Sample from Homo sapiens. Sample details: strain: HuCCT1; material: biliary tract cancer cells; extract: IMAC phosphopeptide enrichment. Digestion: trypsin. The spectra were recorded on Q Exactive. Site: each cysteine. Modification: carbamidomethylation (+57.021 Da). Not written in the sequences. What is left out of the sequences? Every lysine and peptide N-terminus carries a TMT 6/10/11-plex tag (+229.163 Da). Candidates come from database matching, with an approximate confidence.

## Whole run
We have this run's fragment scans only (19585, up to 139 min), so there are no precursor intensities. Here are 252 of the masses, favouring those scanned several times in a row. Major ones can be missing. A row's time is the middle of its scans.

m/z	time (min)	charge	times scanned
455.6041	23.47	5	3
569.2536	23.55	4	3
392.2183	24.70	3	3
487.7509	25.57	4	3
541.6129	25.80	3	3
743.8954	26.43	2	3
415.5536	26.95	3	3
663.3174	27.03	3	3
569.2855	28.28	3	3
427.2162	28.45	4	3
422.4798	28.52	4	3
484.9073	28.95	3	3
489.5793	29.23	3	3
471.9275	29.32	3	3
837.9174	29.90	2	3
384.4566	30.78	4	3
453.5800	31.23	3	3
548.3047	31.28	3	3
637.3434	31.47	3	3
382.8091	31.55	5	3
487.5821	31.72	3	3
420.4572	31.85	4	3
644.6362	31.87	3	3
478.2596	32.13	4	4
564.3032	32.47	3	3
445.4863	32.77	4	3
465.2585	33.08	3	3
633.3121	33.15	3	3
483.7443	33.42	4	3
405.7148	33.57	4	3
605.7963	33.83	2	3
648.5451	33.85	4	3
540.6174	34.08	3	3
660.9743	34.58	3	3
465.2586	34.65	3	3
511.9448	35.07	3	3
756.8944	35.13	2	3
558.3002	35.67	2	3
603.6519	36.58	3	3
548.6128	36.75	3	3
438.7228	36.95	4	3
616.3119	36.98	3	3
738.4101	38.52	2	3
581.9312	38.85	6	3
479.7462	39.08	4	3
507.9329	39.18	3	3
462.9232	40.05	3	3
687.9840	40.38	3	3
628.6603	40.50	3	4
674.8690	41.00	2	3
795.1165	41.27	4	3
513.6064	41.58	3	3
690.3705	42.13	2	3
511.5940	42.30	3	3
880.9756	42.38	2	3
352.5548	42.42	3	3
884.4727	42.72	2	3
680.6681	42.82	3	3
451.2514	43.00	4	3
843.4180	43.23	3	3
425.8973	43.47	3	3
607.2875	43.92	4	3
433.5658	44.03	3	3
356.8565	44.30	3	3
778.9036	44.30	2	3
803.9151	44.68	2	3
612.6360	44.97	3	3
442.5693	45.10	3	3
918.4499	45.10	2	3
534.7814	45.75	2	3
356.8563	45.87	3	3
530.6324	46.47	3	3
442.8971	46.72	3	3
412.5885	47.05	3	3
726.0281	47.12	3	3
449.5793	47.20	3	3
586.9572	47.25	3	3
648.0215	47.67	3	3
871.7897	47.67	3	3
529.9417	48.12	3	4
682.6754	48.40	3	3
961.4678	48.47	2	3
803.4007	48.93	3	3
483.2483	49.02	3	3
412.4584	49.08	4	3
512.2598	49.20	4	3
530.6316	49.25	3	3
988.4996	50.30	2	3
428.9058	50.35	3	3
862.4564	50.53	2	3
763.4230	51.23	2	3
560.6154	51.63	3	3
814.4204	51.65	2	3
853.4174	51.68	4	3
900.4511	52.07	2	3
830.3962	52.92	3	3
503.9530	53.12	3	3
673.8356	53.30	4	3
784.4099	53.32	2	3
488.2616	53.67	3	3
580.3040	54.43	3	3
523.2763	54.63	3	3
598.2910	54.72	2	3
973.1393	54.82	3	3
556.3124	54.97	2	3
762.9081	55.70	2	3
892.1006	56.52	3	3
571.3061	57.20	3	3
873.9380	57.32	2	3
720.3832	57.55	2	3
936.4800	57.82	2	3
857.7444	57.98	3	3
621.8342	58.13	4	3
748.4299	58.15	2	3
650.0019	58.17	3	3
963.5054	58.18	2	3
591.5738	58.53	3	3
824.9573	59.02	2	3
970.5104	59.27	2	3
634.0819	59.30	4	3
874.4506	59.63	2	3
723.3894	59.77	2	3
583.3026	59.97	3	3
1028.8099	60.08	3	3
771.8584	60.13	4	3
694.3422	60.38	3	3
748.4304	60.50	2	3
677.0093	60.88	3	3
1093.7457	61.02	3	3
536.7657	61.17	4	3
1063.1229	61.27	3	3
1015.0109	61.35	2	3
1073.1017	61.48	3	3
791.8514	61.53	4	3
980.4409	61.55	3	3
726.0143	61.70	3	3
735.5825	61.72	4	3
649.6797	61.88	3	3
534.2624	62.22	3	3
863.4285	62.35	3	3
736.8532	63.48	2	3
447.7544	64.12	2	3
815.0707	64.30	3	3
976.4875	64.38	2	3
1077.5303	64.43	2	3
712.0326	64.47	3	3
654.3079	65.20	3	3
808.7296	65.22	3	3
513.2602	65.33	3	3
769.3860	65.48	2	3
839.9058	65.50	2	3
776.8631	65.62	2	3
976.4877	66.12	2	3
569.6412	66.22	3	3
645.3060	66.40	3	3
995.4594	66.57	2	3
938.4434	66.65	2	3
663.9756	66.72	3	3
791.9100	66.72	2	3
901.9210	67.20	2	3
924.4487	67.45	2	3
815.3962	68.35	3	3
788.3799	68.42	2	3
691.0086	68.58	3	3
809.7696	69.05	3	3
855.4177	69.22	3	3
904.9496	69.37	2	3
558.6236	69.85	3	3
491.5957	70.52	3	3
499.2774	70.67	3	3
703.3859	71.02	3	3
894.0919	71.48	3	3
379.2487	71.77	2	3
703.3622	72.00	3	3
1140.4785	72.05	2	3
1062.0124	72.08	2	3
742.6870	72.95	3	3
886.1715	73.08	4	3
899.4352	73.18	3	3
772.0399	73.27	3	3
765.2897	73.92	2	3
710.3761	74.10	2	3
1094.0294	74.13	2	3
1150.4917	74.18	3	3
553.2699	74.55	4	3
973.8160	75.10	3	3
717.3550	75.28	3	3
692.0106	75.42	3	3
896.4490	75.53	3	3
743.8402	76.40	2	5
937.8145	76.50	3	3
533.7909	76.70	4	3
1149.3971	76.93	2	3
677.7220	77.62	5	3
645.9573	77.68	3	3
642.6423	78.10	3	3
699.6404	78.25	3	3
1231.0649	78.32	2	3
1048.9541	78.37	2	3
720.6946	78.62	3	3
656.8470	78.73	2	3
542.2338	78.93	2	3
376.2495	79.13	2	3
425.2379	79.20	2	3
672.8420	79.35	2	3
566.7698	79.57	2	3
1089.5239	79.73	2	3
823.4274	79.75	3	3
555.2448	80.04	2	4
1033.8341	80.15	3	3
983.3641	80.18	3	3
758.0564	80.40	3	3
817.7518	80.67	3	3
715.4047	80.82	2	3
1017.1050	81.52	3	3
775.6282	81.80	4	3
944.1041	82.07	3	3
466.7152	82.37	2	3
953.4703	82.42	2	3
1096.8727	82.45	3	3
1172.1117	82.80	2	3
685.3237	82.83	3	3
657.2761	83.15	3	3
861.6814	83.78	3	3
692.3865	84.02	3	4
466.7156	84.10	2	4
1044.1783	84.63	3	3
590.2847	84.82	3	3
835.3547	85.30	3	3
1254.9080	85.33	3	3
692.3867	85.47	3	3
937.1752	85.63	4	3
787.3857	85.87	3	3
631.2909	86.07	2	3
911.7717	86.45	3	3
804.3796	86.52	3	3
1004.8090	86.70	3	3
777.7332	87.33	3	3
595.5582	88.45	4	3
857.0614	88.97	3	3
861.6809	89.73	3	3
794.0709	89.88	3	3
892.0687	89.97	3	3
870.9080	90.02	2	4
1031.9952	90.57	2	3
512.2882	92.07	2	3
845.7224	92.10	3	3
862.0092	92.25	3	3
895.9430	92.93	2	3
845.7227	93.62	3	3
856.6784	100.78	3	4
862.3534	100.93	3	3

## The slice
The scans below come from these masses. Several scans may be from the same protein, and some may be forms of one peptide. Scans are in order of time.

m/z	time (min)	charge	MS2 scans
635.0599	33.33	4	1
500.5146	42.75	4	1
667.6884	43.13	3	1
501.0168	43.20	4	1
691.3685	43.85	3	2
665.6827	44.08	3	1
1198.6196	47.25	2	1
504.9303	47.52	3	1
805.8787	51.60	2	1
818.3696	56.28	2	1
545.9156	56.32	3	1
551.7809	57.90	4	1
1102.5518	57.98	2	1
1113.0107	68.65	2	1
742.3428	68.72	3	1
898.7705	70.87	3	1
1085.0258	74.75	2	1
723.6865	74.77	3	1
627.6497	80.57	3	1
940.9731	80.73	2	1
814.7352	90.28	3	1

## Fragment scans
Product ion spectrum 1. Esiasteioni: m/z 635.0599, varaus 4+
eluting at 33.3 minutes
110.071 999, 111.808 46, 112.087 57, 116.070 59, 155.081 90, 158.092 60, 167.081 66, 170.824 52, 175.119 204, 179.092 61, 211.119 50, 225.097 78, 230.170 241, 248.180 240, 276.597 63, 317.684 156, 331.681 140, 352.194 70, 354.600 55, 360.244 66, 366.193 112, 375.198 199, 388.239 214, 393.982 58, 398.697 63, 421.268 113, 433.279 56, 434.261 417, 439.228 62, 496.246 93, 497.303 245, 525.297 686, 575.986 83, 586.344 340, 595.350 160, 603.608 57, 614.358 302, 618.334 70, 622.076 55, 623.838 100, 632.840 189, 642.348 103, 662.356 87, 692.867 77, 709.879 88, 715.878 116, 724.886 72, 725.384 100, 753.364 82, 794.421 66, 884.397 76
Identified fragments:
175.119	y1+
614.358	y6+
434.261	y8++
388.239	b2+
525.297	b3+
662.356	b4+
331.681	b4++
375.198	b5++
439.228	b6++
496.246	b7++
158.092	y1-NH3+
632.840	y13-H3PO4++
724.886	y15-H3PO4++
366.193	b5-H2O++
360.244	a2+
497.303	a3+
155.081	int. PG
225.097	int. HS
110.071	immonium H
112.087	immonium R-NH3
230.170	whole tag
725.384	y15-H3PO4++ M+1
Best candidate: GTHHSQNPSPGSSS[Phospho]PRPSVVGR (probable)
Protein: Rotatin (RTTN, Q86VV8)

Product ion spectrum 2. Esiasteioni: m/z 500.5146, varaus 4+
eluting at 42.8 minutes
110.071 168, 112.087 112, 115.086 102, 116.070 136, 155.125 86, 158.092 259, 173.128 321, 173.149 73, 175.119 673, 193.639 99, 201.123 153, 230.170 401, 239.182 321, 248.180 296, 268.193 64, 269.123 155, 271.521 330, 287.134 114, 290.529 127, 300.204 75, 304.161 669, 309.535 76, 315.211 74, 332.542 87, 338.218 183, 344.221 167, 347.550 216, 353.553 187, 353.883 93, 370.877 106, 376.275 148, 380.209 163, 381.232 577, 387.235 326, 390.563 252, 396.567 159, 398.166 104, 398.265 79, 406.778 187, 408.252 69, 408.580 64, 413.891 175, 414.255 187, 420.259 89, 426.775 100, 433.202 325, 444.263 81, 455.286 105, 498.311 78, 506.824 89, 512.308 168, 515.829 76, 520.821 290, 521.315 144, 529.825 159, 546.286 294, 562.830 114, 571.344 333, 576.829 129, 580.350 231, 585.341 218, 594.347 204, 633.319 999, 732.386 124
Identified fragments:
175.119	y1+
304.161	y2+
433.202	y3+
546.286	y4+
633.319	y5+
732.386	y6+
193.639	b1++
380.209	b6+++
158.092	y1-NH3+
287.134	y2-NH3+
406.778	b3-H3PO4++
520.821	b6-H3PO4++
585.341	b7-H3PO4++
112.087	immonium R-NH3
230.170	whole tag
Best candidate: RKS[Phospho]GGNEVSIEER (confident)
Protein: WD repeat-containing protein 43 (WDR43, Q15061)

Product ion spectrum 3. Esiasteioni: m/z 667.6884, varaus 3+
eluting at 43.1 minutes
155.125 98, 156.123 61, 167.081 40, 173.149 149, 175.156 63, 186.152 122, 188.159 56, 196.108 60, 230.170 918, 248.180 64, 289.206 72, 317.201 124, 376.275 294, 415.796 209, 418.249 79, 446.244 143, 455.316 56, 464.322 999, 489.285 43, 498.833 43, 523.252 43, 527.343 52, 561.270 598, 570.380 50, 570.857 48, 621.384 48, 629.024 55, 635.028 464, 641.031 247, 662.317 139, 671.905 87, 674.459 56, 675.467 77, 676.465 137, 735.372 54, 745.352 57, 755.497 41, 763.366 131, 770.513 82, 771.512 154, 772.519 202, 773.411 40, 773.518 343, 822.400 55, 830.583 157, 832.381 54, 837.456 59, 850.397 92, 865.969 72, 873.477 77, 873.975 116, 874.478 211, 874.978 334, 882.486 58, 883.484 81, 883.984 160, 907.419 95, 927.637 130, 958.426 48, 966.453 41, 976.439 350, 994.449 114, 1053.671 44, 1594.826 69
Identified fragments:
376.275	y1+
830.583	y3+
415.796	y3++
927.637	y4+
464.322	y4++
317.201	b1+
446.244	b2+
561.270	b3+
662.317	b4+
763.366	b5+
850.397	b6+
907.419	b7+
498.833	y5-H3PO4++
1053.671	y6-H3PO4+
527.343	y6-H3PO4++
570.857	y7-H3PO4++
621.384	y8-H3PO4++
671.905	y9-H3PO4++
745.352	b5-H2O+
832.381	b6-H2O+
976.439	b8-H3PO4+
289.206	a1+
418.249	a2+
735.372	a5+
822.400	a6+
635.028	prec-H3PO4+++
455.316	int. PK
230.170	whole tag
Best candidate: SEDTTSGS[Phospho]PPKK (confident)
Protein: Apoptosis inhibitor 5 (API5, Q9BZZ5)

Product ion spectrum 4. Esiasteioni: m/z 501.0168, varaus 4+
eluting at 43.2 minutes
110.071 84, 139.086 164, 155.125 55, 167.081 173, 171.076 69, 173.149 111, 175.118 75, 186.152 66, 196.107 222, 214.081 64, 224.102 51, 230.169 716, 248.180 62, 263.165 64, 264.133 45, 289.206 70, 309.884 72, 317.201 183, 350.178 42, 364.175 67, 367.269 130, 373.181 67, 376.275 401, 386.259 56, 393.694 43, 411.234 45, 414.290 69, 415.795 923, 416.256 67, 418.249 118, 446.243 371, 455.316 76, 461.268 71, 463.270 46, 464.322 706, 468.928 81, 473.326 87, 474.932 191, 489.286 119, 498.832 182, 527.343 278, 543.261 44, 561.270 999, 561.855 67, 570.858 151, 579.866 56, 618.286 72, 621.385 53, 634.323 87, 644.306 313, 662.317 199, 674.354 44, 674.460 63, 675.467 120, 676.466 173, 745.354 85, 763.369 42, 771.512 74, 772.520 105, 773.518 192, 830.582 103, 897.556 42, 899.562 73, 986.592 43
The same neutral mass as scan 3, in a different charge state and at about the same time. Shared peaks include that scan's b2+, b3+, b4+, b5+, y1+, y3+, y3++ and y4++.
Identified fragments:
376.275	y1+
367.269	y2++
830.582	y3+
415.795	y3++
464.322	y4++
309.884	y4+++
317.201	b1+
446.243	b2+
561.270	b3+
662.317	b4+
763.369	b5+
498.832	y5-H3PO4++
527.343	y6-H3PO4++
570.858	y7-H3PO4++
621.385	y8-H3PO4++
543.261	b3-H2O+
644.306	b4-H2O+
745.354	b5-H2O+
289.206	a1+
418.249	a2+
634.323	a4+
455.316	int. PK
230.169	whole tag
Best candidate: SEDTTSGS[Phospho]PPKK (confident)
Protein: Apoptosis inhibitor 5 (API5, Q9BZZ5)

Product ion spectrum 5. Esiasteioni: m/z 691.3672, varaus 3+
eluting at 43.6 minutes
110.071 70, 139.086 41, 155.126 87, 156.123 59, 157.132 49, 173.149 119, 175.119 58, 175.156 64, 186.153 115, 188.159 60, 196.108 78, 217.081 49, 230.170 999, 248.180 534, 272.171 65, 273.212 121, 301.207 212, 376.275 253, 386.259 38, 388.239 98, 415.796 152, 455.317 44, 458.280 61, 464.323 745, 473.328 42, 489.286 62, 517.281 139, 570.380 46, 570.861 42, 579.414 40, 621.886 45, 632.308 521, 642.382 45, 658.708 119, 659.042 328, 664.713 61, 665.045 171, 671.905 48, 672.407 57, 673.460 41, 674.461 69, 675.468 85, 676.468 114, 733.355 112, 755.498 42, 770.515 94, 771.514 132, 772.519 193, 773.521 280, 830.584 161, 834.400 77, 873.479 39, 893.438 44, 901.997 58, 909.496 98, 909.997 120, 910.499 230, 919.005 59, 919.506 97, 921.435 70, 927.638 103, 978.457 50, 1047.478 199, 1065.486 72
Against scan 3, this peptide measures about 71.04 Da heavier. Shared peaks include that scan's y1+, y3+, y3++, y4+ and y4++. Moved by the same mass: that scan's b1+ to 388.239 (b2+ here), b2+ to 517.281 (b3+ here), b3+ to 632.308 (b4+ here), b4+ to 733.355 (b5+ here), b5+ to 834.400 (b6+ here).
Identified fragments:
376.275	y1+
830.584	y3+
415.796	y3++
927.638	y4+
464.323	y4++
301.207	b1+
388.239	b2+
517.281	b3+
632.308	b4+
733.355	b5+
834.400	b6+
921.435	b7+
978.457	b8+
570.861	y7-H3PO4++
671.905	y9-H3PO4++
1047.478	b9-H3PO4+
273.212	a1+
489.286	a3+
893.438	a7+
658.708	prec-H3PO4+++
230.170	whole tag
672.407	y9-H3PO4++ M+1
Best candidate: ASEDTTSGS[Phospho]PPKK (confident)
Protein: Apoptosis inhibitor 5 (API5, Q9BZZ5)

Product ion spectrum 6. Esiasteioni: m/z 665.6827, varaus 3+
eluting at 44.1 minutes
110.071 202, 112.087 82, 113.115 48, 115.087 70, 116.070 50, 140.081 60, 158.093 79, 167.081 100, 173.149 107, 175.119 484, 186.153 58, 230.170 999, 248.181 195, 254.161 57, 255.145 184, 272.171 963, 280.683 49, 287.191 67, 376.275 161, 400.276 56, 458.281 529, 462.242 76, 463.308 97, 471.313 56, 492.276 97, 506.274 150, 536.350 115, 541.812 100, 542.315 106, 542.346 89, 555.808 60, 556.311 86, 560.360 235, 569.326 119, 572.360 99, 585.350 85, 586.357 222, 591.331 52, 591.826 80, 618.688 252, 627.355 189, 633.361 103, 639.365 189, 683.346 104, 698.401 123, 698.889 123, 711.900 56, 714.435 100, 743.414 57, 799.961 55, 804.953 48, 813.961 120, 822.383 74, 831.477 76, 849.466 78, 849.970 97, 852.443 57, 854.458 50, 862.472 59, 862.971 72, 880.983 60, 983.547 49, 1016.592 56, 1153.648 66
Identified fragments:
376.275	y1+
463.308	y2+
560.360	y3+
280.683	y3++
506.274	b8++
555.808	b9++
591.331	b10++
542.346	y3-H2O+
272.171	y3-NH3++
569.326	b3-NH3+
852.443	b6-NH3+
462.242	b7-NH3++
112.087	immonium R-NH3
230.170	whole tag
Best candidate: AERPGEAAVASS[Phospho]PSK (likely); AERPGEAAVAS[Phospho]SPSK (unlikely)
The peaks do not settle the modification site.
Protein: Myristoylated alanine-rich C-kinase substrate (MARCKS, P29966)

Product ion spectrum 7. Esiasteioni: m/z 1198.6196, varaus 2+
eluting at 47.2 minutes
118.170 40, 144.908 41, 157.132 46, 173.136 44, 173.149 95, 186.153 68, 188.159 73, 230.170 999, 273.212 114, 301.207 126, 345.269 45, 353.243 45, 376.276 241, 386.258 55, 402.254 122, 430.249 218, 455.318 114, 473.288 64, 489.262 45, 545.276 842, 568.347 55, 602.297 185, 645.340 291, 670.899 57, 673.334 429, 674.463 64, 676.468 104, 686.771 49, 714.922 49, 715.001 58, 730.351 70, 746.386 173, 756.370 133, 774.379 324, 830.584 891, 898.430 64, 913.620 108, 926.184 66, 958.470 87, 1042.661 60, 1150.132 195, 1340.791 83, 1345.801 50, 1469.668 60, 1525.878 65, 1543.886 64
Identified fragments:
376.276	y1+
830.584	y3+
301.207	b1+
430.249	b2+
545.276	b3+
602.297	b4+
673.334	b5+
774.379	b6+
958.470	b8+
913.620	y4-H3PO4+
1042.661	y5-H3PO4+
1340.791	y8-H3PO4+
670.899	y8-H3PO4++
756.370	b6-H2O+
273.212	a1+
402.254	a2+
645.340	a5+
746.386	a6+
455.318	int. PK
230.170	whole tag
Best candidate: AEDGATPSPSNET[Phospho]PKK (probable)
Protein: Myristoylated alanine-rich C-kinase substrate (MARCKS, P29966)

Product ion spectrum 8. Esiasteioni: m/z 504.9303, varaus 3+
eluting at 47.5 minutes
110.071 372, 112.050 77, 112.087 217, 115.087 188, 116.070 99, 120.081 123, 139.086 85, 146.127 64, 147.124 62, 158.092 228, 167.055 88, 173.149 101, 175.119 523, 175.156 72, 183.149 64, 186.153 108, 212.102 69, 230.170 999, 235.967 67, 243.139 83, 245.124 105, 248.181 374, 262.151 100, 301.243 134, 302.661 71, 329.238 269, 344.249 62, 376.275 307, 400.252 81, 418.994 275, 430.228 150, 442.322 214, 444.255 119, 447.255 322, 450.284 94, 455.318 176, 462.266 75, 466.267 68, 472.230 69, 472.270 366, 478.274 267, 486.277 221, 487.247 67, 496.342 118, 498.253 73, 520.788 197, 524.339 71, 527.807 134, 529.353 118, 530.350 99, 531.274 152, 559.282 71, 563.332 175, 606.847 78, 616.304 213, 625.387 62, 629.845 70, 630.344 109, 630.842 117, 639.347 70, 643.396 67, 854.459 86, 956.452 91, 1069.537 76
Identified fragments:
175.119	y1+
262.151	y2+
329.238	b1+
442.322	b2+
529.353	b3+
643.396	b4+
400.252	b5++
486.277	b7++
158.092	y1-NH3+
245.124	y2-NH3+
444.255	y4-H3PO4+
559.282	y5-H3PO4+
616.304	y6-H3PO4+
487.247	y9-H3PO4++
625.387	b4-H2O+
520.788	b8-H3PO4++
301.243	a1+
472.270	prec-H3PO4+++
112.087	immonium R-NH3
230.170	whole tag
Best candidate: VLSNRGDS[Phospho]LSR (confident)
Protein: Cdc42-interacting protein 4 (TRIP10, Q15642)

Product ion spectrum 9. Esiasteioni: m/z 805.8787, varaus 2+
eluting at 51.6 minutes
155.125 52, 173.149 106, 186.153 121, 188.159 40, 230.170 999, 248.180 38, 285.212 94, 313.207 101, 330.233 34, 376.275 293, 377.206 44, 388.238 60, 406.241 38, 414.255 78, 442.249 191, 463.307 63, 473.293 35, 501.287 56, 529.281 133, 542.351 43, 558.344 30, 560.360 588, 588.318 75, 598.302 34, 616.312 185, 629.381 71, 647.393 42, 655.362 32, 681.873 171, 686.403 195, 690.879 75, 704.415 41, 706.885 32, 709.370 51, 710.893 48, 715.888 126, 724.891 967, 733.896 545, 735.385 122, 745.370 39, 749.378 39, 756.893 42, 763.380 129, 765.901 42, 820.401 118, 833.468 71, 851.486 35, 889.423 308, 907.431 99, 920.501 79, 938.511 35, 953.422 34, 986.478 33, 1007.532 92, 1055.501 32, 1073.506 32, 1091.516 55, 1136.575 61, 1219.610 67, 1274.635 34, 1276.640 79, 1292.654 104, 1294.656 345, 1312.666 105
Identified fragments:
376.275	y1+
463.307	y2+
560.360	y3+
647.393	y4+
704.415	y5+
851.486	y6+
938.511	y7+
377.206	b1+
542.351	y3-H2O+
629.381	y4-H2O+
686.403	y5-H2O+
833.468	y6-H2O+
920.501	y7-H2O+
1007.532	y8-H3PO4+
1136.575	y9-H3PO4+
442.249	b2-CH4SO+
953.422	b7-H3PO4+
756.893	prec-H3PO4++
230.170	whole tag
Best candidate: M[Oxidation]ES[Phospho]SFGSPSK (likely); M[Oxidation]ESS[Phospho]FGSPSK (unlikely)
The peaks do not settle the modification site.
Protein: Activating transcription factor 7-interacting protein 1 (ATF7IP, Q6VMQ6)

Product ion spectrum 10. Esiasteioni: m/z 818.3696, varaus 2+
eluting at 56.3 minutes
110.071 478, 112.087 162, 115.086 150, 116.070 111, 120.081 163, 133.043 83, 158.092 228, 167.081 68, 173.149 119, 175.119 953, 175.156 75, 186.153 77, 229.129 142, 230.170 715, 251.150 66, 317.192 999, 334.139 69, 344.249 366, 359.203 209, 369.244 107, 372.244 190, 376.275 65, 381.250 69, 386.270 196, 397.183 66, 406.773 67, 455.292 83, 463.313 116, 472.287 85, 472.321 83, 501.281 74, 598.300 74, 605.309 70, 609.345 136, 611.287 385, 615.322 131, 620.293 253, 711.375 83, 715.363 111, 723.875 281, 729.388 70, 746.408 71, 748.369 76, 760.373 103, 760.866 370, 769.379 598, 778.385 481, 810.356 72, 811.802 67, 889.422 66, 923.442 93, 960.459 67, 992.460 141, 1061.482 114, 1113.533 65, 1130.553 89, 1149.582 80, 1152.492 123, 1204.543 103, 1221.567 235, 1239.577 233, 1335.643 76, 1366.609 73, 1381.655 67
Identified fragments:
175.119	y1+
317.192	y3+
810.356	y7+
923.442	y8+
386.270	b1+
158.092	y1-NH3+
229.129	y2-NH3+
992.460	y9-H3PO4+
1152.492	y10-H3PO4+
615.322	b3-H3PO4+
1221.567	b8-H3PO4+
611.287	b8-H3PO4++
769.379	prec-H3PO4++
334.139	int. AFD
112.087	immonium R-NH3
120.081	immonium F
133.043	immonium C(cam)
230.170	whole tag
Best candidate: RCS[Phospho]LCAFDAAR (confident)
Protein: Keratinocyte-associated protein 3 (KRTCAP3, Q53RY4) (or a close relative)

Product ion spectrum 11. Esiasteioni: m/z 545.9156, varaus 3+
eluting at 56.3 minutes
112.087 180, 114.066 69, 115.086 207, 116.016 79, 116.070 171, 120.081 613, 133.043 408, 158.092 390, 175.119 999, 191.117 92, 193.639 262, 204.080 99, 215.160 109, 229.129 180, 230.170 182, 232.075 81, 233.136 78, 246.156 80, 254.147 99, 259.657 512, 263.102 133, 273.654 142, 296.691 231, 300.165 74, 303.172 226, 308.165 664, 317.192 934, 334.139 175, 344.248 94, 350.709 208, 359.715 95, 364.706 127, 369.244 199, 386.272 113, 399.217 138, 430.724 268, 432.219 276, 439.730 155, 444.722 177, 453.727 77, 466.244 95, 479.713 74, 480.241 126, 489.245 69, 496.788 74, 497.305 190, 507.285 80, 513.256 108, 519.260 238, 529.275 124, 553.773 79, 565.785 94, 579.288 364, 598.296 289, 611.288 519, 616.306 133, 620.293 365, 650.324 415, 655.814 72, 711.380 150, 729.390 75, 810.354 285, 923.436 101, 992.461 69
The same neutral mass as scan 10, in a different charge state and at about the same time. Shared peaks include that scan's b1+, y1+, y3+, y7+ and y8+.
Identified fragments:
175.119	y1+
246.156	y2+
317.192	y3+
432.219	y4+
579.288	y5+
650.324	y6+
810.354	y7+
923.436	y8+
386.272	b1+
193.639	b1++
273.654	b2++
158.092	y1-NH3+
229.129	y2-NH3+
300.165	y3-NH3+
992.461	y9-H3PO4+
529.275	b2-NH3+
308.165	b3-H3PO4++
364.706	b4-H3PO4++
444.722	b5-H3PO4++
480.241	b6-H3PO4++
553.773	b7-H3PO4++
611.288	b8-H3PO4++
513.256	prec-H3PO4+++
204.080	int. CA-CO
232.075	int. CA
263.102	int. FD
334.139	int. AFD
112.087	immonium R-NH3
120.081	immonium F
133.043	immonium C(cam)
230.170	whole tag
Best candidate: RCS[Phospho]LCAFDAAR (confident)
Protein: Keratinocyte-associated protein 3 (KRTCAP3, Q53RY4) (or a close relative)

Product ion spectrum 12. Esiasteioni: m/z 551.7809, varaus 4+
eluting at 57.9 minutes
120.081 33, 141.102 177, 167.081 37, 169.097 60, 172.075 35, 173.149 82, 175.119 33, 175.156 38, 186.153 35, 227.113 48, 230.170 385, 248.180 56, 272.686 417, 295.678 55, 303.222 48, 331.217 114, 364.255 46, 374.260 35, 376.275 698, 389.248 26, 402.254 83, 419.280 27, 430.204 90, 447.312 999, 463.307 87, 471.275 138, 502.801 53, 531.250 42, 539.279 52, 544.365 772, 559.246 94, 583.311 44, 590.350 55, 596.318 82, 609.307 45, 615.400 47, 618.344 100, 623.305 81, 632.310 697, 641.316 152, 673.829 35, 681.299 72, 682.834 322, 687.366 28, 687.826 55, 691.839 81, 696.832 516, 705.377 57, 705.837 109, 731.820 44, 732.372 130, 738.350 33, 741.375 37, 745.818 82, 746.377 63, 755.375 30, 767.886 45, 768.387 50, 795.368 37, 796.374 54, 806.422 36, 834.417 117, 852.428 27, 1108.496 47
Identified fragments:
376.275	y1+
447.312	y2+
544.365	y3+
272.686	y3++
615.400	y4+
331.217	b1+
402.254	b2+
681.299	b10++
745.818	b11++
471.275	b3-H3PO4+
618.344	b4-H3PO4+
705.377	b5-H3PO4+
834.417	b6-H3PO4+
539.279	b8-H3PO4++
632.310	b10-H3PO4++
696.832	b11-H3PO4++
303.222	a1+
374.260	a2+
141.102	int. AP-CO
169.097	int. AP
430.204	int. SRAD
120.081	immonium F
230.170	whole tag
Best candidate: TAS[Phospho]FSESRADEVAPAK (likely); TASFSES[Phospho]RADEVAPAK (unlikely); TASFS[Phospho]ESRADEVAPAK (unlikely)
The peaks do not settle the modification site.
Protein: ATP-citrate synthase (ACLY, P53396)

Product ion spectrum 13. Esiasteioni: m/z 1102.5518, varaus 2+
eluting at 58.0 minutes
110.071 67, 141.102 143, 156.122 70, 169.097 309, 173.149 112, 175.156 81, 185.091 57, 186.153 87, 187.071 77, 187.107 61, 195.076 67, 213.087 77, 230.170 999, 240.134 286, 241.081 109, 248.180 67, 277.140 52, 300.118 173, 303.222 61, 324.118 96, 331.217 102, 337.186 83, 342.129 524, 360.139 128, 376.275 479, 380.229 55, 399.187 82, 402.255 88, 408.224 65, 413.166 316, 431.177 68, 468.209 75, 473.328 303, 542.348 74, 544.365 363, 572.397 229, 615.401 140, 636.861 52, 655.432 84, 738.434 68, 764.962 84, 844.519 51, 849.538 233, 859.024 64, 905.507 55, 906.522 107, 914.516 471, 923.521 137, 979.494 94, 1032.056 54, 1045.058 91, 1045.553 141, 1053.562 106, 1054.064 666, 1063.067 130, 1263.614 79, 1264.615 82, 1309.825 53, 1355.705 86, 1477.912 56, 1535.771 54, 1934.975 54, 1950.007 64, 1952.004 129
Identified fragments:
376.275	y1+
544.365	y3+
615.401	y4+
636.861	y10++
331.217	b1+
402.255	b2+
1263.614	b10-H3PO4+
303.222	a1+
1053.562	prec-H3PO4++
230.170	whole tag
1264.615	b10-H3PO4+ M+1
Best candidate: TAS[Phospho]FSESRADEVAPAK (possible); TASFS[Phospho]ESRADEVAPAK (unlikely); TASFSES[Phospho]RADEVAPAK (unlikely)
The peaks do not settle the modification site.
Protein: ATP-citrate synthase (ACLY, P53396)

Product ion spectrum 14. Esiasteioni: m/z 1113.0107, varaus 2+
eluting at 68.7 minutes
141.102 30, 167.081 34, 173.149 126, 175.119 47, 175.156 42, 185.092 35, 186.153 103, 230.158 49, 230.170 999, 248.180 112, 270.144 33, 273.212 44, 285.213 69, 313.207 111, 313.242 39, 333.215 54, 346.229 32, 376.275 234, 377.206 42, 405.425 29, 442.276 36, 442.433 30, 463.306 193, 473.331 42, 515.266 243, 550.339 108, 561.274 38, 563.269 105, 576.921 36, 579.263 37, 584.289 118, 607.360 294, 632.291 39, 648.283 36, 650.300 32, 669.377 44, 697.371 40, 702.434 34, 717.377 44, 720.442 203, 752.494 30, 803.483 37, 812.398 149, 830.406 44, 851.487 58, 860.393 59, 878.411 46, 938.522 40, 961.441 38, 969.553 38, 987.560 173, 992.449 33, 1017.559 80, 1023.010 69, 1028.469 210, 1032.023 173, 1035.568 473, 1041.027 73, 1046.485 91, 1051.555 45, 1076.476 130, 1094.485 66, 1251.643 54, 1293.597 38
Identified fragments:
376.275	y1+
463.306	y2+
550.339	y3+
607.360	y4+
720.442	y5+
851.487	y6+
938.522	y7+
1035.568	y8+
1251.643	y10+
377.206	b1+
579.263	b3+
702.434	y5-H2O+
1017.559	y8-H2O+
515.266	b3-CH4SO+
648.283	b4-H3PO4+
230.170	whole tag
Best candidate: M[Oxidation]SDS[Phospho]LDTDPSMLGSSK (probable)
Protein: Ras-related protein Rab-3B (RAB3B, P20337)

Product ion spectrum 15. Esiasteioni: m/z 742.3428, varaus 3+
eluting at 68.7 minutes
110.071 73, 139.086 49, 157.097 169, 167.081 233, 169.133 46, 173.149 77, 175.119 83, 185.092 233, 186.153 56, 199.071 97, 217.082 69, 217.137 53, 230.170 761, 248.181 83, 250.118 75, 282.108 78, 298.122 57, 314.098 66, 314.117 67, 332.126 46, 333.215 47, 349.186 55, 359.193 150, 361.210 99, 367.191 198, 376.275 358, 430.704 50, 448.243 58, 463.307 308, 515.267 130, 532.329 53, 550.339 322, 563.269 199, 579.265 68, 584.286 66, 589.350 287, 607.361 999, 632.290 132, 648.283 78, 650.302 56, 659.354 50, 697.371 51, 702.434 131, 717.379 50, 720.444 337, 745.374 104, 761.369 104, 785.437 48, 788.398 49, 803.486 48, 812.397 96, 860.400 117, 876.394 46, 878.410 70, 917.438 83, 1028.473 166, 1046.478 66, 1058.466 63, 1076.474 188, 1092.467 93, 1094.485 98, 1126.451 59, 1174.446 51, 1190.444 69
Same neutral mass as scan 14, in a different charge state and at about the same time. A modification may sit on another residue here, which would move the fragments between the two sites. The peaks in common include scan 14's y1+, y2+, y3+, y4+ and y5+.
Identified fragments:
376.275	y1+
463.307	y2+
550.339	y3+
607.361	y4+
720.444	y5+
361.210	b1+
448.243	b2+
563.269	b3+
650.302	b4+
878.410	b6+
1174.446	b8+
532.329	y3-H2O+
589.350	y4-H2O+
702.434	y5-H2O+
803.486	y6-CH4SO+
632.290	b4-H2O+
745.374	b5-H2O+
860.400	b6-H2O+
1076.474	b8-H3PO4+
333.215	a1+
157.097	int. PS-CO
167.081	int. PS-H2O
185.092	int. PS
314.117	int. PSM[Oxidation]-H2O
332.126	int. PSM[Oxidation]
230.170	whole tag
Best candidate: MSDSLDT[Phospho]DPSM[Oxidation]LGSSK (confident)
Protein: Ras-related protein Rab-3B (RAB3B, P20337)

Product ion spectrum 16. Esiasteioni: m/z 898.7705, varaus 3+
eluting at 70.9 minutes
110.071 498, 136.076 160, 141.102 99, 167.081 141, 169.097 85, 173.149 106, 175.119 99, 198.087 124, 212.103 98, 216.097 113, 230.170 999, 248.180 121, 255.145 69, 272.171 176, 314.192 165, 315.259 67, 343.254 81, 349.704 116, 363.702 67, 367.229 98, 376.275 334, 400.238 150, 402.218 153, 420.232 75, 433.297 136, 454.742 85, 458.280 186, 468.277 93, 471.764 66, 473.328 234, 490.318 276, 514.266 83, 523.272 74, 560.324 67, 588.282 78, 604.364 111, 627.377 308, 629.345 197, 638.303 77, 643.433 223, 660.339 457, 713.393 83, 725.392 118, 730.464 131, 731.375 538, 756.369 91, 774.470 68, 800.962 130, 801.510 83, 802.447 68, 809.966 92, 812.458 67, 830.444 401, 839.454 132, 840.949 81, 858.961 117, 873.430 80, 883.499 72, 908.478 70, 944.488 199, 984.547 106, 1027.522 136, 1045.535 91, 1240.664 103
Identified fragments:
376.275	y1+
490.318	y2+
627.377	y3+
314.192	y3++
839.454	y5+
420.232	y5++
343.254	b1+
458.280	b2+
660.339	b4+
731.375	b5+
830.444	b6+
944.488	b7+
1045.535	b8+
908.478	y6-H3PO4+
454.742	y6-H3PO4++
1027.522	b8-H2O+
315.259	a1+
802.447	a6+
198.087	int. NT-H2O
216.097	int. NT
110.071	immonium H
230.170	whole tag
Best candidate: LDSDAVNTIESQSVS[Phospho]PDHNK (probable)
Protein: tRNA dimethylallyltransferase (TRIT1, Q9H3H1)

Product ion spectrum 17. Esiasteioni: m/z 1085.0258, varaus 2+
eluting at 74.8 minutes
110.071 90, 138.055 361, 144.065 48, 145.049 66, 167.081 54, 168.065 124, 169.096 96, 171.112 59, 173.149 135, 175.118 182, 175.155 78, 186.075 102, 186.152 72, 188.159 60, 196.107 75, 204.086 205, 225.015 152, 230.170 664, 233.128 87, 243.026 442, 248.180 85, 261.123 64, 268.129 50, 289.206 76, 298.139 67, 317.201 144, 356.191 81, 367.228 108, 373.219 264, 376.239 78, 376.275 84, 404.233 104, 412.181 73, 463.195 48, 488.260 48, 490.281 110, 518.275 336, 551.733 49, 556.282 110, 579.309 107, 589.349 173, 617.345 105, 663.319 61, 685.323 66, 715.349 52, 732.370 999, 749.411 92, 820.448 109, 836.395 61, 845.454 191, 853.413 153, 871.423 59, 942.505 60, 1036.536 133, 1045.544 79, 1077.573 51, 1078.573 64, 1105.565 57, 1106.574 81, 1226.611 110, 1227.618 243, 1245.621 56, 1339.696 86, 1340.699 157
Identified fragments:
175.118	y1+
373.219	y3+
317.201	b1+
404.233	b2+
518.275	b3+
617.345	b4+
732.370	b5+
845.454	b6+
942.505	b7+
1105.565	b8+
356.191	y3-NH3+
556.282	y5-H3PO4+
685.323	y6-H3PO4+
853.413	y8-H3PO4+
1226.611	y11-H3PO4+
1339.696	y12-H3PO4+
715.349	b5-NH3+
289.206	a1+
376.239	a2+
490.281	a3+
589.349	a4+
1077.573	a8+
298.139	int. PAE
412.181	int. PAEN
230.170	whole tag
1078.573	a8+ M+1
Best candidate: SSNVDLPYIPAENS[Phospho]PTR (confident)
Protein: ATP-dependent RNA helicase DDX42 (DDX42, Q86XP3)

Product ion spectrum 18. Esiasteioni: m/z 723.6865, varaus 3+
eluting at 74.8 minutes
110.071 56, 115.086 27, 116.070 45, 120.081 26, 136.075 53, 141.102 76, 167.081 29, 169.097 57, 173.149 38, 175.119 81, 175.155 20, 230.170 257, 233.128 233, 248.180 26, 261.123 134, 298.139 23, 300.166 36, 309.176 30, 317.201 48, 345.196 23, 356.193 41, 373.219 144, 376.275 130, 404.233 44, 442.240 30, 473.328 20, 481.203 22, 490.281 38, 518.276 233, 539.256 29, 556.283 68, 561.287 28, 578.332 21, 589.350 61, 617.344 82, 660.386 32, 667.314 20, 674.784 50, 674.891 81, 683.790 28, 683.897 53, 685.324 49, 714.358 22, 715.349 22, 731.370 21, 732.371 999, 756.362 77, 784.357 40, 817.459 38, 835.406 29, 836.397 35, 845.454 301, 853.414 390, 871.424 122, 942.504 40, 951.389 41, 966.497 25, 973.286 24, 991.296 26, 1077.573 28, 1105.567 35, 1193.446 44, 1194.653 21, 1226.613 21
The same neutral mass as scan 17, at another charge and at about the same time. Recurring here: that scan's b3+, b4+, b5+, b6+, b7+, b8+, y1+ and y3+.
Identified fragments:
175.119	y1+
373.219	y3+
951.389	y8+
317.201	b1+
404.233	b2+
518.276	b3+
617.344	b4+
732.371	b5+
845.454	b6+
942.504	b7+
1105.567	b8+
356.193	y3-NH3+
442.240	y4-H3PO4+
556.283	y5-H3PO4+
685.324	y6-H3PO4+
756.362	y7-H3PO4+
853.414	y8-H3PO4+
966.497	y9-H3PO4+
1226.613	y11-H3PO4+
714.358	b5-H2O+
715.349	b5-NH3+
490.281	a3+
589.350	a4+
817.459	a6+
1077.573	a8+
141.102	int. PA-CO
169.097	int. PA
233.128	int. PY-CO
261.123	int. PY
298.139	int. PAE
136.075	immonium Y
230.170	whole tag
Best candidate: SSNVDLPYIPAENS[Phospho]PTR (confident)
Protein: ATP-dependent RNA helicase DDX42 (DDX42, Q86XP3)

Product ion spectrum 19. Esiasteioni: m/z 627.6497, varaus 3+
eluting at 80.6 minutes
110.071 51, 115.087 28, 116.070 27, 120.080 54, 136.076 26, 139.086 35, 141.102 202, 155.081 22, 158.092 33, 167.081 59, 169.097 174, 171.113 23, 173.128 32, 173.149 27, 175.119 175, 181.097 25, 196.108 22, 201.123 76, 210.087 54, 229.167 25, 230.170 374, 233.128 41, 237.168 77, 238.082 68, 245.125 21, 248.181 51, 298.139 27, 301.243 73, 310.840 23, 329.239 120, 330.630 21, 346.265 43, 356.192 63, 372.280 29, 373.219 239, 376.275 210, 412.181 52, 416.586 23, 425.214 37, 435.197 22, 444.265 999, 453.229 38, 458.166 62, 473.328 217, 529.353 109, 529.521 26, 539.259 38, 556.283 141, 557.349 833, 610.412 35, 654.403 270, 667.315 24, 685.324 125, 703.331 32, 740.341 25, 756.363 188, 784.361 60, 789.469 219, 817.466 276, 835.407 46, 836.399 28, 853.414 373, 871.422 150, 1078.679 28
Against scan 17, the neutral mass is about 288.11 Da lighter. The peaks in common include that scan's y1+ and y3+. Shifted by that mass: scan 17's b4+ to 329.239 (b1+ here), b5+ to 444.265 (b2+ here), b6+ to 557.349 (b3+ here), b7+ to 654.403 (b4+ here), b8+ to 817.466 (b5+ here).
Identified fragments:
175.119	y1+
373.219	y3+
329.239	b1+
444.265	b2+
557.349	b3+
654.403	b4+
817.466	b5+
158.092	y1-NH3+
356.192	y3-NH3+
556.283	y5-H3PO4+
685.324	y6-H3PO4+
756.363	y7-H3PO4+
853.414	y8-H3PO4+
301.243	a1+
529.353	a3+
789.469	a5+
141.102	int. PA-CO
169.097	int. PA
298.139	int. PAE
412.181	int. PAEN
136.076	immonium Y
230.170	whole tag
Best candidate: VDLPYIPAENS[Phospho]PTR (confident)
Protein: ATP-dependent RNA helicase DDX42 (DDX42, Q86XP3)

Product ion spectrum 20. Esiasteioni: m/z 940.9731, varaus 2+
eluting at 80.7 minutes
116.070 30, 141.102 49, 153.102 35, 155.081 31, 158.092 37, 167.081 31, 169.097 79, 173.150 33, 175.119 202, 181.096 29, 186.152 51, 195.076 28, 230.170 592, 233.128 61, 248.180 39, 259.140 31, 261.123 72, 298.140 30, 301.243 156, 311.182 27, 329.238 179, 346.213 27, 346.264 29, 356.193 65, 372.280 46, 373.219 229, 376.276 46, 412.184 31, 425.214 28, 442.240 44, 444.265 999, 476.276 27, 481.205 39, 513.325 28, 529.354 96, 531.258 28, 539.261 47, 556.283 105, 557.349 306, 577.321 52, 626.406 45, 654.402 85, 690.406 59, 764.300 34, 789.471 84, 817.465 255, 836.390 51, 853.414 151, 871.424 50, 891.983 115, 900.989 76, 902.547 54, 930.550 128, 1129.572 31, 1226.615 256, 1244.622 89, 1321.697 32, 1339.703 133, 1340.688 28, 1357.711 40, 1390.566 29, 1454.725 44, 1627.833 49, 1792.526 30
The same neutral mass as scan 19, in a different charge state and at about the same time. Recurring here: that scan's b1+, b2+, b3+, b4+, b5+, y1+ and y3+.
Identified fragments:
175.119	y1+
373.219	y3+
329.238	b1+
444.265	b2+
557.349	b3+
654.402	b4+
817.465	b5+
930.550	b6+
158.092	y1-NH3+
259.140	y2-NH3+
356.193	y3-NH3+
442.240	y4-H3PO4+
556.283	y5-H3PO4+
853.414	y8-H3PO4+
1129.572	y10-H3PO4+
1226.615	y11-H3PO4+
1339.703	y12-H3PO4+
1454.725	y13-H3PO4+
301.243	a1+
529.354	a3+
626.406	a4+
789.471	a5+
891.983	prec-H3PO4++
141.102	int. PA-CO
169.097	int. PA
233.128	int. PY-CO
261.123	int. PY
298.140	int. PAE
412.184	int. PAEN
230.170	whole tag
Best candidate: VDLPYIPAENS[Phospho]PTR (confident)
Protein: ATP-dependent RNA helicase DDX42 (DDX42, Q86XP3)

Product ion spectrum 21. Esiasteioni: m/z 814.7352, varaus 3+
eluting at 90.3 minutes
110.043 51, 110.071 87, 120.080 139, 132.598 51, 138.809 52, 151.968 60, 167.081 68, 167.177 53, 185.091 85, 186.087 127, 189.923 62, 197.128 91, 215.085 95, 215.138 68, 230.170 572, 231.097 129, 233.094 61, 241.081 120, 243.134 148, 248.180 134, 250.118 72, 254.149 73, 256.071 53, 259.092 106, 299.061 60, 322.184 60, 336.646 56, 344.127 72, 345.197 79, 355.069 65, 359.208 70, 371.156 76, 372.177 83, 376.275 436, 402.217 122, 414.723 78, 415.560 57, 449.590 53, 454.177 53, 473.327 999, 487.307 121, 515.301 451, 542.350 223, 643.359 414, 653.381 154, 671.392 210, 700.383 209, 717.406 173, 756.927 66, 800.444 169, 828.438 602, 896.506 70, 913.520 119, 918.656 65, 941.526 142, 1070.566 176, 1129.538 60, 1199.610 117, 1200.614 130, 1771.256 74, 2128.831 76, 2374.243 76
Identified fragments:
376.275	y1+
473.327	y2+
345.197	b1+
402.217	b2+
515.301	b3+
643.359	b4+
700.383	b5+
828.438	b6+
941.526	b7+
1070.566	b8+
1199.610	b9+
542.350	y3-H3PO4+
671.392	y4-H3PO4+
913.520	y6-H3PO4+
487.307	a3+
800.444	a6+
186.087	int. QG
215.085	int. MT-H2O
215.138	int. LE-CO
231.097	int. TE
233.094	int. MT
241.081	int. EE-H2O
243.134	int. LE
259.092	int. EE
372.177	int. LEE
230.170	whole tag
1200.614	b9+ M+1
Best candidate: DGLQGQLEEMTELES[Phospho]PK (confident)
Protein: Keratinocyte-associated protein 3 (KRTCAP3, Q53RY4) (or a close relative)

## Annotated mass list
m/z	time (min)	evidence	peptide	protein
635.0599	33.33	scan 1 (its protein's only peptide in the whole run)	GTHHSQNPSPGSSS[Phospho]PRPSVVGR	RTTN (rests on one peptide)
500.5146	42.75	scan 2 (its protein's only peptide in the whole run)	RKS[Phospho]GGNEVSIEER	WDR43 (rests on one peptide)
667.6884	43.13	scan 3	SEDTTSGS[Phospho]PPKK	API5
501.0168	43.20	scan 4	SEDTTSGS[Phospho]PPKK	API5
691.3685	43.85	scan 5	ASEDTTSGS[Phospho]PPKK	API5
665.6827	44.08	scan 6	AERPGEAAVASS[Phospho]PSK (site uncertain)	MARCKS
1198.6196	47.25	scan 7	AEDGATPSPSNET[Phospho]PKK	MARCKS
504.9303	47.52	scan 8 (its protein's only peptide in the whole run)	VLSNRGDS[Phospho]LSR	TRIP10 (rests on one peptide)
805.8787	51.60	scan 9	M[Oxidation]ES[Phospho]SFGSPSK (site uncertain)	ATF7IP
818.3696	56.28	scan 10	RCS[Phospho]LCAFDAAR	KRTCAP3 (or a close relative)
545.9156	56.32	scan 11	RCS[Phospho]LCAFDAAR	KRTCAP3 (or a close relative)
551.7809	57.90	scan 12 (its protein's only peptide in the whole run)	TAS[Phospho]FSESRADEVAPAK (site uncertain)	ACLY (rests on one peptide)
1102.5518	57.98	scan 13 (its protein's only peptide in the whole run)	TAS[Phospho]FSESRADEVAPAK (site uncertain)	ACLY (rests on one peptide)
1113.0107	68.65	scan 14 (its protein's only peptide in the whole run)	M[Oxidation]SDS[Phospho]LDTDPSMLGSSK	RAB3B (rests on one peptide)
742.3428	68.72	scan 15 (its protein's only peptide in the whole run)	MSDSLDT[Phospho]DPSM[Oxidation]LGSSK	RAB3B (rests on one peptide)
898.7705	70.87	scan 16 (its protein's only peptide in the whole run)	LDSDAVNTIESQSVS[Phospho]PDHNK	TRIT1 (rests on one peptide)
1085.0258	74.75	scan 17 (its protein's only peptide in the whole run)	SSNVDLPYIPAENS[Phospho]PTR	DDX42 (rests on one peptide)
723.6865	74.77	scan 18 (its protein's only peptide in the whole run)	SSNVDLPYIPAENS[Phospho]PTR	DDX42 (rests on one peptide)
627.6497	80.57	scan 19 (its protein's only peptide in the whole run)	VDLPYIPAENS[Phospho]PTR	DDX42 (rests on one peptide)
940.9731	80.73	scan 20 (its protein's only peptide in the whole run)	VDLPYIPAENS[Phospho]PTR	DDX42 (rests on one peptide)
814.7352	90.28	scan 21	DGLQGQLEEMTELES[Phospho]PK	KRTCAP3 (or a close relative)

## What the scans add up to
- Scans 3, 4 and 5: 2 peptides of Apoptosis inhibitor 5 (API5, Q9BZZ5). These scans cover residues 456-468 of its 524 residues.
- Scans 6 and 7: 2 peptides of Myristoylated alanine-rich C-kinase substrate (MARCKS, P29966). These scans cover residues 16-30 and 138-153 of its 332 residues.
- Scans 10, 11 and 21: 2 peptides of Keratinocyte-associated protein 3 (KRTCAP3, Q53RY4). These scans cover residues 3-13 and 200-216 of its 240 residues.
- Scans 17, 18, 19 and 20: 2 peptides of ATP-dependent RNA helicase DDX42 (DDX42, Q86XP3). These scans cover residues 83-99 of its 938 residues.